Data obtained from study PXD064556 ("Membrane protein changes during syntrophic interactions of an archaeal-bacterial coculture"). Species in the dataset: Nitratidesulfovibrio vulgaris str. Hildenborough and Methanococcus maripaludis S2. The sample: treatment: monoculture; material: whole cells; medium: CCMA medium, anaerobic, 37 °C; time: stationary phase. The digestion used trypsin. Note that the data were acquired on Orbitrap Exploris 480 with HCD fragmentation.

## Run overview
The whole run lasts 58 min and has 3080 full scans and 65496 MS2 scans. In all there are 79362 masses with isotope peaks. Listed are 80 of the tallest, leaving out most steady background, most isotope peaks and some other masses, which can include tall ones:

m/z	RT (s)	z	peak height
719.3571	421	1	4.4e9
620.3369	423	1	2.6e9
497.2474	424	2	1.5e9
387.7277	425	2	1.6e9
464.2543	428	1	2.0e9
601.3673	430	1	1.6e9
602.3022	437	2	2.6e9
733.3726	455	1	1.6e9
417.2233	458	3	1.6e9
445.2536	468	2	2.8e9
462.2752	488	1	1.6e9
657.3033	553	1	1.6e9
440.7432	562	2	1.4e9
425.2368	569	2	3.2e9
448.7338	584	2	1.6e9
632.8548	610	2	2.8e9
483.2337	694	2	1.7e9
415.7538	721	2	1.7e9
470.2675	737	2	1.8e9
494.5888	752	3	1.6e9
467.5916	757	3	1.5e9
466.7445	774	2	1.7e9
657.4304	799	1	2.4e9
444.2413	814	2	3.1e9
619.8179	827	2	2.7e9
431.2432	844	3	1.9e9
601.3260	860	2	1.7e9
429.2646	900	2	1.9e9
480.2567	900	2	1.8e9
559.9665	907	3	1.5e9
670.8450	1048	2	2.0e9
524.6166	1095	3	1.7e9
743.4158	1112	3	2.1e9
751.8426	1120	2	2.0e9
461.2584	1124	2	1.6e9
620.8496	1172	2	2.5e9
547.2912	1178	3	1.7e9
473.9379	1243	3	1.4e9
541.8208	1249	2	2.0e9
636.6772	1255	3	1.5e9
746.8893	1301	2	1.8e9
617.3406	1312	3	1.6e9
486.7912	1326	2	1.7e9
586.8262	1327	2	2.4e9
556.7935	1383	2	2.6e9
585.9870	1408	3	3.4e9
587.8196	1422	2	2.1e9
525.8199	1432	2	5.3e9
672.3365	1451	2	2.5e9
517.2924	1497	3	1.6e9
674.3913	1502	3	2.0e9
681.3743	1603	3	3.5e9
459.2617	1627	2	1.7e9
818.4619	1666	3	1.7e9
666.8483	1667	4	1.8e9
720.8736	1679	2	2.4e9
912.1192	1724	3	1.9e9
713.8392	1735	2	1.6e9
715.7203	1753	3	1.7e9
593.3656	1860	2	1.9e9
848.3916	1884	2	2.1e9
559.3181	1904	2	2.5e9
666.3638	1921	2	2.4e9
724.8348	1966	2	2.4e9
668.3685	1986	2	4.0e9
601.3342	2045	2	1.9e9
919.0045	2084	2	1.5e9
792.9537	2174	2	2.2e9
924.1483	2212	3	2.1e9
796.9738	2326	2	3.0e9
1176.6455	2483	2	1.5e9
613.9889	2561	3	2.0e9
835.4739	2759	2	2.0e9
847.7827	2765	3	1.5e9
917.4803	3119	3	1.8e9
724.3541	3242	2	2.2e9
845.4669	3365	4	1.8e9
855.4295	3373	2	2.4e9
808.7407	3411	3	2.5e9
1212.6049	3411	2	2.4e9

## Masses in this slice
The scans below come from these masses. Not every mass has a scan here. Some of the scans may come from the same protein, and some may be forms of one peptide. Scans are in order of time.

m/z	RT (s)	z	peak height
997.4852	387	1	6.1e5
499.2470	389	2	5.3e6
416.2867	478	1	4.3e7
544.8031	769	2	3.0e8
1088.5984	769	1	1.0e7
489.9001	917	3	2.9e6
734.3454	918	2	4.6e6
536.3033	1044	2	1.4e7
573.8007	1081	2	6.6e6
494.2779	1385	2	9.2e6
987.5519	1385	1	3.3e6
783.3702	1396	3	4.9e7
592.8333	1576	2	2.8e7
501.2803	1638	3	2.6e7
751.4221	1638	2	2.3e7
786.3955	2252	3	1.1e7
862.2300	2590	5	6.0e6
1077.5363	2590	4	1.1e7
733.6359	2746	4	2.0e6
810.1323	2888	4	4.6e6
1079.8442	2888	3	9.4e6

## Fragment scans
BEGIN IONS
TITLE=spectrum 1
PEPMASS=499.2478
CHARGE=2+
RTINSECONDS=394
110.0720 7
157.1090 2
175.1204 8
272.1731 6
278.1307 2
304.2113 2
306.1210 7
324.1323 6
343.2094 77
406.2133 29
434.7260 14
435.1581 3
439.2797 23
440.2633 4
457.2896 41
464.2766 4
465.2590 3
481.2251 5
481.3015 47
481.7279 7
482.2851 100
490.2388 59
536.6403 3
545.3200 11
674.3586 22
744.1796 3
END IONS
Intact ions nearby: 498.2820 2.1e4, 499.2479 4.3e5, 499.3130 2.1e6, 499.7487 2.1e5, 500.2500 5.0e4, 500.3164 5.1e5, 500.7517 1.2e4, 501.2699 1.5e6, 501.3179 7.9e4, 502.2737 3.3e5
Peptide call: EGHEQNKR
ID confidence: firm
Protein: Conserved hypothetical archaeal protein (MMP0091, Q6M127)
Assignments:
110.0720  Imm-H
157.1090  y1-H2O
175.1204  y1
306.1210  b3-H2O
324.1323  b3
406.2133  y6++
434.7260  y7++
490.2388  parent-H2O++
545.3200  y4
674.3586  y5

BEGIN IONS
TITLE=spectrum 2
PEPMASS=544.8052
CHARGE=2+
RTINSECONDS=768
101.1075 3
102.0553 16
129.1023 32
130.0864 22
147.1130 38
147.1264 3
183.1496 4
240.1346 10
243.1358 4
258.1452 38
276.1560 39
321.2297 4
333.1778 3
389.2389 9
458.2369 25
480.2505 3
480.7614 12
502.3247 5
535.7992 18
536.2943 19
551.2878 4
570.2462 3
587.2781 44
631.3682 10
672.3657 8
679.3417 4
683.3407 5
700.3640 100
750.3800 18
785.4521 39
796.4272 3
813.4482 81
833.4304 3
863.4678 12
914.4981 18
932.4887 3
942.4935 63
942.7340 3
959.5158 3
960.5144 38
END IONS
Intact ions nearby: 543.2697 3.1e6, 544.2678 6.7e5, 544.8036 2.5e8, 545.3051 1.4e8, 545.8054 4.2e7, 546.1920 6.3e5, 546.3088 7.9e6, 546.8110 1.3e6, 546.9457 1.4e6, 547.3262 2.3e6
Peptide call: KPIAQAFGEK
ID confidence: good
Protein: Conserved hypothetical archaeal protein (MMP0091, Q6M127)
Assignments:
101.1075  a1
102.0553  Imm-E
129.1023  y1-H2O
130.0864  y1-NH3
147.1130  y1
258.1452  y2-H2O
276.1560  y2
321.2297  b3-H2O
333.1778  y3
480.2505  y4
480.7614  y9++
535.7992  parent-H2O++
536.2943  parent-NH3++
551.2878  y5
679.3417  y6
750.3800  y7
796.4272  b8-NH3
863.4678  y8
960.5144  y9
Probably mixed in: RVSDELIEK [z=2] - y3 389.2389, b4 458.2369, y4 502.3247, b5 587.2781, y5 631.3682, b6 700.3640, b7 813.4482, y7 833.4304, y8 932.4887, b8 942.4935

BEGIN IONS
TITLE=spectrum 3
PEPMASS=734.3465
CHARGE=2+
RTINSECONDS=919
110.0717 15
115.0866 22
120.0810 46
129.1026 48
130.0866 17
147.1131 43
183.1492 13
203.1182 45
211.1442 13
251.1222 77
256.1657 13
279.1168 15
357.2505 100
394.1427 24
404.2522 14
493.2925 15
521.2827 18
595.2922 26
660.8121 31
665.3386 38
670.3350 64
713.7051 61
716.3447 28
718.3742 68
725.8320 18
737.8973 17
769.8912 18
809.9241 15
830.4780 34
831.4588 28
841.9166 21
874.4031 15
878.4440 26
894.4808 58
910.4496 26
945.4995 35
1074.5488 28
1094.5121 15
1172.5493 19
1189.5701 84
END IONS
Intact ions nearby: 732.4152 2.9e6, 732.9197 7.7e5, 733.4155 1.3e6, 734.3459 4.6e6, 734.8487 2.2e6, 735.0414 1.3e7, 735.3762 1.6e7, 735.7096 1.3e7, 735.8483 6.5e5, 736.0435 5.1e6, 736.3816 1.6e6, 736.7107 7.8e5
Peptide call: FMDENLGQEKEK
ID confidence: firm
Protein: Probable deoxyhypusine synthase (dys, Q6M0Y1)
Assignments:
120.0810  Imm-F
129.1026  y1-H2O
130.0866  y1-NH3
147.1131  y1
251.1222  a2
279.1168  b2
394.1427  b3
404.2522  y3
595.2922  y10++
660.8121  y11++
718.3742  y6
725.8320  parent-NH3++
831.4588  y7
945.4995  y8
1074.5488  y9
1172.5493  y10-NH3
1189.5701  y10

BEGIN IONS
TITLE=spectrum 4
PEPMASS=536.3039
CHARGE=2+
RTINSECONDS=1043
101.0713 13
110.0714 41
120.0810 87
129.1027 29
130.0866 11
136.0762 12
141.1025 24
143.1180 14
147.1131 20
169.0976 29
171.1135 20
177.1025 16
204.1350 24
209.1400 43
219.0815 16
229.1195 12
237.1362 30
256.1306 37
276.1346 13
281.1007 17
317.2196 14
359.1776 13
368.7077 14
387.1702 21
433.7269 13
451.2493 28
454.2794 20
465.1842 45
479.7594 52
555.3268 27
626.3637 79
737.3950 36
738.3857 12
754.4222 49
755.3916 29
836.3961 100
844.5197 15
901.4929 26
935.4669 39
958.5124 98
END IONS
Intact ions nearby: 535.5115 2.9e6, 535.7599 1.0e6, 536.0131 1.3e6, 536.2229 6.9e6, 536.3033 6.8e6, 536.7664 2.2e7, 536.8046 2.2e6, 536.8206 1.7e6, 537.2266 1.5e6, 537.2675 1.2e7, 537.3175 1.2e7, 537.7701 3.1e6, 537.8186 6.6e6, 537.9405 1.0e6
Peptide call: IGFQATHLGK
ID confidence: firm
Protein: Probable deoxyhypusine synthase (dys, Q6M0Y1)
Assignments:
101.0713  Imm-Q
110.0714  Imm-H
120.0810  Imm-F
129.1027  y1-H2O
130.0866  y1-NH3
143.1180  a2
147.1131  y1
171.1135  b2
204.1350  y2
276.1346  int(FQ)
317.2196  y3
368.7077  y7-H2O++
451.2493  y8++
454.2794  y4
479.7594  y9++
555.3268  y5
626.3637  y6
737.3950  y7-NH3
754.4222  y7
755.3916  b7
901.4929  y8
958.5124  y9

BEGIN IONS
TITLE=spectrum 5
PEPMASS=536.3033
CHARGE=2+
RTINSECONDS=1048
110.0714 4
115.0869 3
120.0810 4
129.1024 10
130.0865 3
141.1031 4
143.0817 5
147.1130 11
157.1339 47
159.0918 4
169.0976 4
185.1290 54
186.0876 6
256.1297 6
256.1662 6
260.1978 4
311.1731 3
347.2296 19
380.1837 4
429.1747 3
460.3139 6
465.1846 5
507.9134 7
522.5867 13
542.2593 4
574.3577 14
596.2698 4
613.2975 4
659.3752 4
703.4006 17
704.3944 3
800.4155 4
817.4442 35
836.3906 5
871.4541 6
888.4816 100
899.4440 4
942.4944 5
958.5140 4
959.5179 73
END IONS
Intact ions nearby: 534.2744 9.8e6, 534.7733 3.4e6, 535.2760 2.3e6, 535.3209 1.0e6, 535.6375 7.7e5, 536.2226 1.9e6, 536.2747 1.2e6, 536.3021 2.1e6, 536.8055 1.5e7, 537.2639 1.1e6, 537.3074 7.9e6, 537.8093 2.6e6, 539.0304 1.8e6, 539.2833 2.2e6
Peptide call: IGFQATHLGK
ID confidence: tentative
Protein: Probable deoxyhypusine synthase (dys, Q6M0Y1), if the peptide is right
Assignments:
110.0714  Imm-H
120.0810  Imm-F
129.1024  y1-H2O
130.0865  y1-NH3
147.1130  y1
958.5140  y9

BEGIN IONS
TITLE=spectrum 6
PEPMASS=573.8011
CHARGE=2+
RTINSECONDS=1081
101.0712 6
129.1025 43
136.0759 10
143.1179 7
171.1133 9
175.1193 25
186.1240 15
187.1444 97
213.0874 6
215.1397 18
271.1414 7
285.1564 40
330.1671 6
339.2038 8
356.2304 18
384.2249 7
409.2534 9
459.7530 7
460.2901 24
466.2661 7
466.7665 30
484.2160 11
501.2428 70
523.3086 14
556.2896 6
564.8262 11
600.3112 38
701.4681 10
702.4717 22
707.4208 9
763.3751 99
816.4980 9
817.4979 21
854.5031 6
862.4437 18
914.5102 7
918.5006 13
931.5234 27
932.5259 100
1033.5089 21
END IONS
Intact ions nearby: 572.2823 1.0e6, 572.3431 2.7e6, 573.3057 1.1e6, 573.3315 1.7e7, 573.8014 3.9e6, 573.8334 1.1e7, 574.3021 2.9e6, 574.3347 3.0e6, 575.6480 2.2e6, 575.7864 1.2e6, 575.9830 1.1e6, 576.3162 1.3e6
Peptide call: IGNVYVPNDR
ID confidence: firm
Protein: Probable deoxyhypusine synthase (dys, Q6M0Y1)
Assignments:
136.0759  Imm-Y
143.1179  a2
171.1133  b2
175.1193  y1
271.1414  int(GNV)
285.1564  b3
356.2304  a4
384.2249  b4
484.2160  y4-NH3
501.2428  y4
600.3112  y5
763.3751  y6
862.4437  y7
1033.5089  y9
Probably mixed in: TIDDKITLAR [z=2] - b2 215.1397, b3 330.1671, y4 460.2901, y6 701.4681, y7 816.4980, y8 931.5234

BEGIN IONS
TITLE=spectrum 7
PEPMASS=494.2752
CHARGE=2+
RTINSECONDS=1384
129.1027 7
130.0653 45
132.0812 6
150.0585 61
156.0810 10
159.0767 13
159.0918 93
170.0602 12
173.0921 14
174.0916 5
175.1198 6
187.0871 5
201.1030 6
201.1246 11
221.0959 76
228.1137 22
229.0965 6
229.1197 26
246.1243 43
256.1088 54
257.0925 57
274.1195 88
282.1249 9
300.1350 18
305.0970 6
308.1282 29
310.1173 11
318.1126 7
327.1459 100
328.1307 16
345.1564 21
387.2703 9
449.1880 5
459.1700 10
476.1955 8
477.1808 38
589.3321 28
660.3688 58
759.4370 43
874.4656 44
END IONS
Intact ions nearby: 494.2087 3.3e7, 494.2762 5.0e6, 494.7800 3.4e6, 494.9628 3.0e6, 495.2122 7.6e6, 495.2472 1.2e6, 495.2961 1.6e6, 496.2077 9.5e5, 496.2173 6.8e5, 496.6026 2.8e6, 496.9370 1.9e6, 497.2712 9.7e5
Peptide call: IDVASDIVR
ID confidence: good
Protein: Probable deoxyhypusine synthase (dys, Q6M0Y1)
Assignments:
175.1198  y1
201.1246  a2
229.1197  b2
387.2703  y3
589.3321  y5
660.3688  y6
759.4370  y7
874.4656  y8

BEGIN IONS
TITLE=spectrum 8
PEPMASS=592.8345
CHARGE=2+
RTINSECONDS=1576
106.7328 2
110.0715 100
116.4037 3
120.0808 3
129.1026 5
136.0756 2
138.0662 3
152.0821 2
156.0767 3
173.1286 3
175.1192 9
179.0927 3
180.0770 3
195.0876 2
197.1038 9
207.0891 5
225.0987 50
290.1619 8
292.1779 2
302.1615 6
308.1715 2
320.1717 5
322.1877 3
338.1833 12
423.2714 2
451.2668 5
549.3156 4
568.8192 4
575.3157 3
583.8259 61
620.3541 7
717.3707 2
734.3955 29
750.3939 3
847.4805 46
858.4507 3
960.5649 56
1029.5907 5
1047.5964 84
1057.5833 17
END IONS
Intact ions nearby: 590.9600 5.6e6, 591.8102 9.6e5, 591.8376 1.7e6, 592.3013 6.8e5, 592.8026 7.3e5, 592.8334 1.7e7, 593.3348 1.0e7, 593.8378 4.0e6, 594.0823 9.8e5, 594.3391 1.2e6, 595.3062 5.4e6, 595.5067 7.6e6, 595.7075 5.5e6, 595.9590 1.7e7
Peptide call: HSIINANLFR
ID confidence: firm
Protein: Probable deoxyhypusine synthase (dys, Q6M0Y1)
Assignments:
110.0715  Imm-H
120.0808  Imm-F
175.1192  y1
197.1038  a2
207.0891  b2-H2O
225.0987  b2
320.1717  b3-H2O
322.1877  y2
338.1833  b3
423.2714  a4
451.2668  b4
549.3156  y4
583.8259  parent-H2O++
620.3541  y5
717.3707  y6-NH3
734.3955  y6
750.3939  b7
847.4805  y7
960.5649  y8
1029.5907  y9-H2O
1047.5964  y9

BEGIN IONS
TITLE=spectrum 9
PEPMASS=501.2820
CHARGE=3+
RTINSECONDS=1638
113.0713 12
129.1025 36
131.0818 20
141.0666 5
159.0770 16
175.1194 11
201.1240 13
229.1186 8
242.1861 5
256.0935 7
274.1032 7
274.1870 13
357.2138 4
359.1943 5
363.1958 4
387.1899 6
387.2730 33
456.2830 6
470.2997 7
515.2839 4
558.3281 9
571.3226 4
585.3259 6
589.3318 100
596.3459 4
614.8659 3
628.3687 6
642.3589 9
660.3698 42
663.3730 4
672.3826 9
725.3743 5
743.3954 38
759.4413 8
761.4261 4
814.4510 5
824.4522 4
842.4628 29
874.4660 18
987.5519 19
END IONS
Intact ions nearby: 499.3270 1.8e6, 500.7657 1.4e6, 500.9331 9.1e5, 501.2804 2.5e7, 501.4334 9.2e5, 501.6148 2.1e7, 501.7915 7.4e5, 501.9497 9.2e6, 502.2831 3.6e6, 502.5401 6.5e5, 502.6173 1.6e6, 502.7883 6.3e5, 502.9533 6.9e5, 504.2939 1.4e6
Against scan 7, the neutral mass is about 514.29 Da heavier. Shared peaks include scan 7's y1, y3, y5, y6, y7 and y8. Shifted by that mass: scan 7's b2 to 743.3954 (b7 here).
Peptide call: GTDLKIDVASDIVR
ID confidence: firm
Protein: Probable deoxyhypusine synthase (dys, Q6M0Y1)
Assignments:
131.0818  a2
141.0666  b2-H2O
159.0770  b2
175.1194  y1
201.1240  int(DL-CO)
229.1186  int(DL)
242.1861  int(LK)
256.0935  b3-H2O
274.1032  b3
274.1870  y2
357.2138  int(DLK)
359.1943  a4
363.1958  b7-H2O++
387.1899  b4
387.2730  y3
456.2830  int(KIDV)
470.2997  int(DLKI)
515.2839  b5
558.3281  y10++
571.3226  y5-H2O
589.3318  y5
614.8659  y11++
628.3687  b6
642.3589  y6-H2O
660.3698  y6
663.3730  y12-H2O++
672.3826  y12++
743.3954  b7
759.4413  y7
824.4522  b8-H2O
842.4628  b8
874.4660  y8
987.5519  y9

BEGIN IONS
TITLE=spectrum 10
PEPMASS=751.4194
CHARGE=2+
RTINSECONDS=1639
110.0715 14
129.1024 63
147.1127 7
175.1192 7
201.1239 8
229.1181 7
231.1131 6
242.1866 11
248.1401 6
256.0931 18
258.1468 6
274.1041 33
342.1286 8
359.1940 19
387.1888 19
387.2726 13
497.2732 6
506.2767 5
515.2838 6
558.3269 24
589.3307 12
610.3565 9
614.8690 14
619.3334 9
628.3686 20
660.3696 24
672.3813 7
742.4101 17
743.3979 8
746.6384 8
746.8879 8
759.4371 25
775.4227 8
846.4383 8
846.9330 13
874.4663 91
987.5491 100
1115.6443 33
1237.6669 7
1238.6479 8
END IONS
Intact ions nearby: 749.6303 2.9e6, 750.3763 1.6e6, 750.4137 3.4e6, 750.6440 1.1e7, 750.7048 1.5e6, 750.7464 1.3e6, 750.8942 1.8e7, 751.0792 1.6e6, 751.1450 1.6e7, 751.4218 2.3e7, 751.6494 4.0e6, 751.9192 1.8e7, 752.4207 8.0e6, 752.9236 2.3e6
Same neutral mass as scan 9, at another charge and at about the same time. Recurring here: that scan's y5, y6, y7, y8, y9, y10++, y11++ and y12++.
Peptide call: GTDLKIDVASDIVR
ID confidence: firm
Protein: Probable deoxyhypusine synthase (dys, Q6M0Y1)
Assignments:
175.1192  y1
201.1239  int(DL-CO)
229.1181  int(DL)
242.1866  int(LK)
256.0931  b3-H2O
258.1468  int(VAS)
274.1041  b3
359.1940  a4
387.1888  b4
387.2726  y3
497.2732  b5-H2O
515.2838  b5
558.3269  y10++
589.3307  y5
610.3565  b6-H2O
614.8690  y11++
628.3686  b6
660.3696  y6
672.3813  y12++
742.4101  parent-H2O++
743.3979  b7
759.4371  y7
874.4663  y8
987.5491  y9
1115.6443  y10

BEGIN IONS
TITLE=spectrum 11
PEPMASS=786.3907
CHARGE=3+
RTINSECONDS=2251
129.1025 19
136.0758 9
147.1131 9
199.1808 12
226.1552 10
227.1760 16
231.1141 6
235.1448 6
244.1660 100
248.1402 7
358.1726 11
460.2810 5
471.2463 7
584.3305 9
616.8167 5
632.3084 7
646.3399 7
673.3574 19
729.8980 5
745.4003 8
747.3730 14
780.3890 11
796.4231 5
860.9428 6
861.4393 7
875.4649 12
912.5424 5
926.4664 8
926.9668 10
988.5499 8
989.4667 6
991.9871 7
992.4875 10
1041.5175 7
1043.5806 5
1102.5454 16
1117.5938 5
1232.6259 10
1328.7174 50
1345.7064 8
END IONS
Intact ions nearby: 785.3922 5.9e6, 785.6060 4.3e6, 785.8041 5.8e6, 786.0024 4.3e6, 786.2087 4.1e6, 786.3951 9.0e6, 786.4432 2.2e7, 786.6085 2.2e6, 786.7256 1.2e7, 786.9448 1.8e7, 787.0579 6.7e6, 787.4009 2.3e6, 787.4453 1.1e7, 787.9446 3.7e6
Peptide call: QFVMMELTFKDNQVADLAEK
ID confidence: firm
Protein: Conserved hypothetical archaeal protein (MMP0091, Q6M127)
Assignments:
129.1025  y1-H2O
147.1131  y1
248.1402  a2
358.1726  b3-NH3
460.2810  y4
646.3399  y6
745.4003  y7
780.3890  parent-H2O+++
796.4231  y14++
860.9428  y15++
861.4393  y15++ isotope
926.4664  y16++
926.9668  y16++ isotope
991.9871  y17++
992.4875  y17++ isotope
1041.5175  b18++
1102.5454  y10
Probably mixed in: LLLDELKSMGIDPK [z=2] - b2 227.1760, y2 244.1660, b5 584.3305, y7 747.3730, y8 875.4649, b8 912.5424, y9 988.5499, b9 1043.5806, y10 1117.5938, y11 1232.6259, b12 1328.7174, y12 1345.7064

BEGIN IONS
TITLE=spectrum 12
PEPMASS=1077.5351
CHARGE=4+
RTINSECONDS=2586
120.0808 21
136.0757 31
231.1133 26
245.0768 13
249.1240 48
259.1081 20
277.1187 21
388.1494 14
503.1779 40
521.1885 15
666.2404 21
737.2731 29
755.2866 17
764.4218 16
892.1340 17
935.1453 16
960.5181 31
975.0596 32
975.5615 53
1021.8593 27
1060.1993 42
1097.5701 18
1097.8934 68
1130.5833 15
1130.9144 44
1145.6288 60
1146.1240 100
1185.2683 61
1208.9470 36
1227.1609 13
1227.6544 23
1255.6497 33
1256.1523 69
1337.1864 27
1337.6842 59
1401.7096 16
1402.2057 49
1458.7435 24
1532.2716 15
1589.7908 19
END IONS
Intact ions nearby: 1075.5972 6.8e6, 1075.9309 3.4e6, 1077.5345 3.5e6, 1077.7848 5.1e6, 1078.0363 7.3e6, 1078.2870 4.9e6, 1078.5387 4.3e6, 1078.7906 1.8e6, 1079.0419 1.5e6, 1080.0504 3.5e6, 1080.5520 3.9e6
Peptide call: EFEDYAYVLDFLEYGYPEDTRPLHQKKPIAQAFGEK
ID confidence: good
Protein: Conserved hypothetical archaeal protein (MMP0091, Q6M127)
Assignments:
120.0808  Imm-F
136.0757  Imm-Y
245.0768  int(ED)
249.1240  a2
259.1081  b2-H2O
277.1187  b2
388.1494  b3-H2O
503.1779  b4-H2O
521.1885  b4
666.2404  b5-H2O
737.2731  b6-H2O
755.2866  b6
960.5181  y9
975.0596  y17++
975.5615  y17++ isotope
1097.5701  y28+++
1130.5833  y29+++
1130.9144  y29+++ isotope
1145.6288  y20++
1146.1240  y20++ isotope
1227.1609  y21++
1227.6544  y21++ isotope
1255.6497  y22++
1256.1523  y22++ isotope
1337.1864  y23++
1337.6842  y23++ isotope
1401.7096  y24++
1402.2057  y24++ isotope

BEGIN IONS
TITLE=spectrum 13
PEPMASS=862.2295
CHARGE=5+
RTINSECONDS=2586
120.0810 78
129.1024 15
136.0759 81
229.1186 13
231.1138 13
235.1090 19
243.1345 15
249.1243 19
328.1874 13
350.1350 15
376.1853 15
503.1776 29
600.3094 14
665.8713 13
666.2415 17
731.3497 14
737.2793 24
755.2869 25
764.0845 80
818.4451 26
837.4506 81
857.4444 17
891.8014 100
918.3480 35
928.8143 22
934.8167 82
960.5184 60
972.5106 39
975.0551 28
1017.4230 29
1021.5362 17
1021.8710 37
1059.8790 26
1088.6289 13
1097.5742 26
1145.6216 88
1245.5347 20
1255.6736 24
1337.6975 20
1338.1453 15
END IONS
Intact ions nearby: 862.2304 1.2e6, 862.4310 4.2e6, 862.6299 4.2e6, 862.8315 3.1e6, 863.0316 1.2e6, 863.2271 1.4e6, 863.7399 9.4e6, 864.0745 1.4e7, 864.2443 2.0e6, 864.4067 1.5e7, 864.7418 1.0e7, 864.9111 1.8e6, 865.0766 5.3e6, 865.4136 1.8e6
The same neutral mass as scan 12, in a different charge state and at about the same time. The peaks in common include scan 12's b6, y9, y17++, y20++, y22++ and y28+++.
Peptide call: EFEDYAYVLDFLEYGYPEDTRPLHQKKPIAQAFGEK
ID confidence: good
Protein: Conserved hypothetical archaeal protein (MMP0091, Q6M127)
Assignments:
120.0810  Imm-F
129.1024  y1-H2O
136.0759  Imm-Y
229.1186  int(LD)
235.1090  int(YA)
243.1345  int(LE)
249.1243  a2
328.1874  int(VLD)
350.1350  int(DYA)
376.1853  int(LDF)
503.1776  b4-H2O
666.2415  b5-H2O
737.2793  b6-H2O
755.2869  b6
764.0845  y20+++
818.4451  y21+++
837.4506  y22+++
891.8014  y23+++
918.3480  b7
934.8167  y24+++
960.5184  y9
972.5106  y25+++
975.0551  y17++
1017.4230  b8
1021.5362  y26+++
1021.8710  y26+++ isotope
1059.8790  y27+++
1088.6289  y10
1097.5742  y28+++
1145.6216  y20++
1245.5347  b10
1255.6736  y22++

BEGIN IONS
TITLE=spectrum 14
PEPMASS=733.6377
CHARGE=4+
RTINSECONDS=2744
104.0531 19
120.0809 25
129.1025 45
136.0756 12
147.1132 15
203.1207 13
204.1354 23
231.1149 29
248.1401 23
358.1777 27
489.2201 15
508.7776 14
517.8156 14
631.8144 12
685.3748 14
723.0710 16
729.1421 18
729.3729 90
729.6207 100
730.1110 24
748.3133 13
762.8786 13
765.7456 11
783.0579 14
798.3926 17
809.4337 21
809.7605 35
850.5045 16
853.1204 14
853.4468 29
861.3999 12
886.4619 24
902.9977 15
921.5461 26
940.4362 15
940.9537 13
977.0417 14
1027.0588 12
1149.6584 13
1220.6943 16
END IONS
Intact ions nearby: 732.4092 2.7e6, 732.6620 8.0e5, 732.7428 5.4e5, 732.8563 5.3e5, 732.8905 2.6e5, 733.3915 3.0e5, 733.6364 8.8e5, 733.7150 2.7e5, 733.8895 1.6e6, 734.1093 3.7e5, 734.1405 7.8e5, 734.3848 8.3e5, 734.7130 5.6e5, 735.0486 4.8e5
Peptide call: QFVMMELTFKDNQVADLAEKLYIGK
ID confidence: firm
Protein: Conserved hypothetical archaeal protein (MMP0091, Q6M127)
Assignments:
104.0531  Imm-M
120.0809  Imm-F
129.1025  y1-H2O
136.0756  Imm-Y
147.1132  y1
204.1354  y2
248.1401  a2
358.1777  b3-NH3
489.2201  b4-NH3
517.8156  y9++
729.3729  parent-NH3++++
729.6207  parent-NH3++++ isotope
748.3133  b6-H2O
765.7456  y20+++
809.4337  y21+++
850.5045  y7
853.1204  y22+++
861.3999  b7-H2O
902.9977  y16++
921.5461  y8
940.4362  b16-H2O++
1027.0588  y18++
1149.6584  y10
1220.6943  y11

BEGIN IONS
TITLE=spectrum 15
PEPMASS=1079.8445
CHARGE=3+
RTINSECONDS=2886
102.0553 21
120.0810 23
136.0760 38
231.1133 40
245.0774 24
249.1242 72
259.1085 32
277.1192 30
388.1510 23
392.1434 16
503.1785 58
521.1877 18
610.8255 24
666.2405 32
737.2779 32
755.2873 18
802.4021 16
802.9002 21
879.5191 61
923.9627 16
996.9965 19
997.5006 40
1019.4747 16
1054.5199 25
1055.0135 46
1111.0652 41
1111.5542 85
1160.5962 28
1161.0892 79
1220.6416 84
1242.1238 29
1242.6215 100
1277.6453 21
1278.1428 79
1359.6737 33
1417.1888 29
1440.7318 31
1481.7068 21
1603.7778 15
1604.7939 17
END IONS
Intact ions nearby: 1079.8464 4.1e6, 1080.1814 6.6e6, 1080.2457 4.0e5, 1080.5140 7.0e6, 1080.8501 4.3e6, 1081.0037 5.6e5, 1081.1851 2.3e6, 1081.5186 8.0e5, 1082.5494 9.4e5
Against scan 12, this peptide measures about 1069.60 Da lighter. Recurring here: that scan's b2, b4 and b6. Moved by the same mass, divided by the ion's charge: that scan's y20++ to 610.8255 (y10++ here), y23++ to 802.4021 (y13++ here).
Peptide call: EFEDYAYVLDFLEYGYPEDTRPLHQK
ID confidence: good
Protein: Conserved hypothetical archaeal protein (MMP0091, Q6M127)
Assignments:
102.0553  a1
120.0810  Imm-F
136.0760  Imm-Y
245.0774  int(ED)
249.1242  a2
259.1085  b2-H2O
277.1192  b2
388.1510  b3-H2O
503.1785  b4-H2O
521.1877  b4
610.8255  y10++
666.2405  b5-H2O
737.2779  b6-H2O
755.2873  b6
802.4021  y13++
802.9002  y13++ isotope
879.5191  y7
996.9965  y16++
997.5006  y16++ isotope
1054.5199  y17++
1055.0135  y17++ isotope
1111.0652  y18++
1160.5962  y19++
1220.6416  y10
1242.1238  y20++
1277.6453  y21++
1440.7318  y12
1603.7778  y13
1604.7939  y13 isotope

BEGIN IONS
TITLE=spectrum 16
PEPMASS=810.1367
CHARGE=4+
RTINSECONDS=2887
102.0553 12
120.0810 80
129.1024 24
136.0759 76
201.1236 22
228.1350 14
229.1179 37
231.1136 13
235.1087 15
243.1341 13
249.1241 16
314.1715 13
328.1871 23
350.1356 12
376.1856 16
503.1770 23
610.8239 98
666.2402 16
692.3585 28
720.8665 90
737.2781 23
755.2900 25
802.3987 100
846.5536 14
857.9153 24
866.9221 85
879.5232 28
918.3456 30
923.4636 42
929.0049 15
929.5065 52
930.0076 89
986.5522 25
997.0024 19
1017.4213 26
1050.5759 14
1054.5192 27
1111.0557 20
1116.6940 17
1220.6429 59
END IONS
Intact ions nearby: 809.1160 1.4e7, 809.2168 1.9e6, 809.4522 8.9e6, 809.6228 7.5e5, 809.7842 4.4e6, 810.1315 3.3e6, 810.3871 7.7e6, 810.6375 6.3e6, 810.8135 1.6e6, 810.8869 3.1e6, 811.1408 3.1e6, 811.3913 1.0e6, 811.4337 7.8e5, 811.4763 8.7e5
Same neutral mass as scan 15, at another charge and at about the same time. Shared peaks include scan 15's b6, y7, y10, y10++, y13++, y16++, y17++ and y18++.
Peptide call: EFEDYAYVLDFLEYGYPEDTRPLHQK
ID confidence: good
Protein: Conserved hypothetical archaeal protein (MMP0091, Q6M127)
Assignments:
102.0553  a1
120.0810  Imm-F
129.1024  y1-H2O
136.0759  Imm-Y
201.1236  int(LD-CO)
229.1179  int(LD)
235.1087  int(YA)
243.1341  int(LE)
249.1241  a2
328.1871  int(VLD)
350.1356  int(DYA)
376.1856  int(LDF)
503.1770  b4-H2O
610.8239  y10++
666.2402  b5-H2O
692.3585  y11++
720.8665  y12++
737.2781  b6-H2O
755.2900  b6
802.3987  y13++
857.9153  y14-H2O++
866.9221  y14++
879.5232  y7
918.3456  b7
923.4636  y15++
997.0024  y16++
1017.4213  b8
1054.5192  y17++
1111.0557  y18++
1220.6429  y10

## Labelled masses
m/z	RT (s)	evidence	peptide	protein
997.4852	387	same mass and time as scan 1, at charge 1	EGHEQNKR	Conserved hypothetical archaeal protein (Q6M127)
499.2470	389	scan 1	EGHEQNKR	Conserved hypothetical archaeal protein (Q6M127)
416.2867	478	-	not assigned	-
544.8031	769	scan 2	KPIAQAFGEK	Conserved hypothetical archaeal protein (Q6M127)
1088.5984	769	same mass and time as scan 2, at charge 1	KPIAQAFGEK	Conserved hypothetical archaeal protein (Q6M127)
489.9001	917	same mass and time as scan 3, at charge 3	FMDENLGQEKEK	dys
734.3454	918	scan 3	FMDENLGQEKEK	dys
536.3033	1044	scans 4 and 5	IGFQATHLGK	dys
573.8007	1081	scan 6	IGNVYVPNDR	dys
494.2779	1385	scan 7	IDVASDIVR	dys
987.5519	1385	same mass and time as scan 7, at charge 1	IDVASDIVR	dys
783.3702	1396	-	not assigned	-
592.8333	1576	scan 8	HSIINANLFR	dys
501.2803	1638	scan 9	GTDLKIDVASDIVR	dys
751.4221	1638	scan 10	GTDLKIDVASDIVR	dys
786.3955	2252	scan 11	QFVMMELTFKDNQVADLAEK	Conserved hypothetical archaeal protein (Q6M127)
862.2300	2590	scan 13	EFEDYAYVLDFLEYGYPEDTRPLHQKKPIAQAFGEK	Conserved hypothetical archaeal protein (Q6M127)
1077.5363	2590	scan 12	EFEDYAYVLDFLEYGYPEDTRPLHQKKPIAQAFGEK	Conserved hypothetical archaeal protein (Q6M127)
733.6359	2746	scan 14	QFVMMELTFKDNQVADLAEKLYIGK	Conserved hypothetical archaeal protein (Q6M127)
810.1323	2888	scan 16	EFEDYAYVLDFLEYGYPEDTRPLHQK	Conserved hypothetical archaeal protein (Q6M127)
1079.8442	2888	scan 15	EFEDYAYVLDFLEYGYPEDTRPLHQK	Conserved hypothetical archaeal protein (Q6M127)

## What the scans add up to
- Scans 1, 2, 11, 12, 13, 14, 15 and 16: 6 peptides of Conserved hypothetical archaeal protein (MMP0091, Q6M127). These scans cover residues 3-71 of its 194 residues.
- Scans 3, 4, 6, 7, 8, 9 and 10: 6 peptides of Probable deoxyhypusine synthase (dys, Q6M0Y1). These scans cover residues 45-54, 140-149, 187-198, 234-247 and 270-279 of its 338 residues. Scan 5 may belong here too.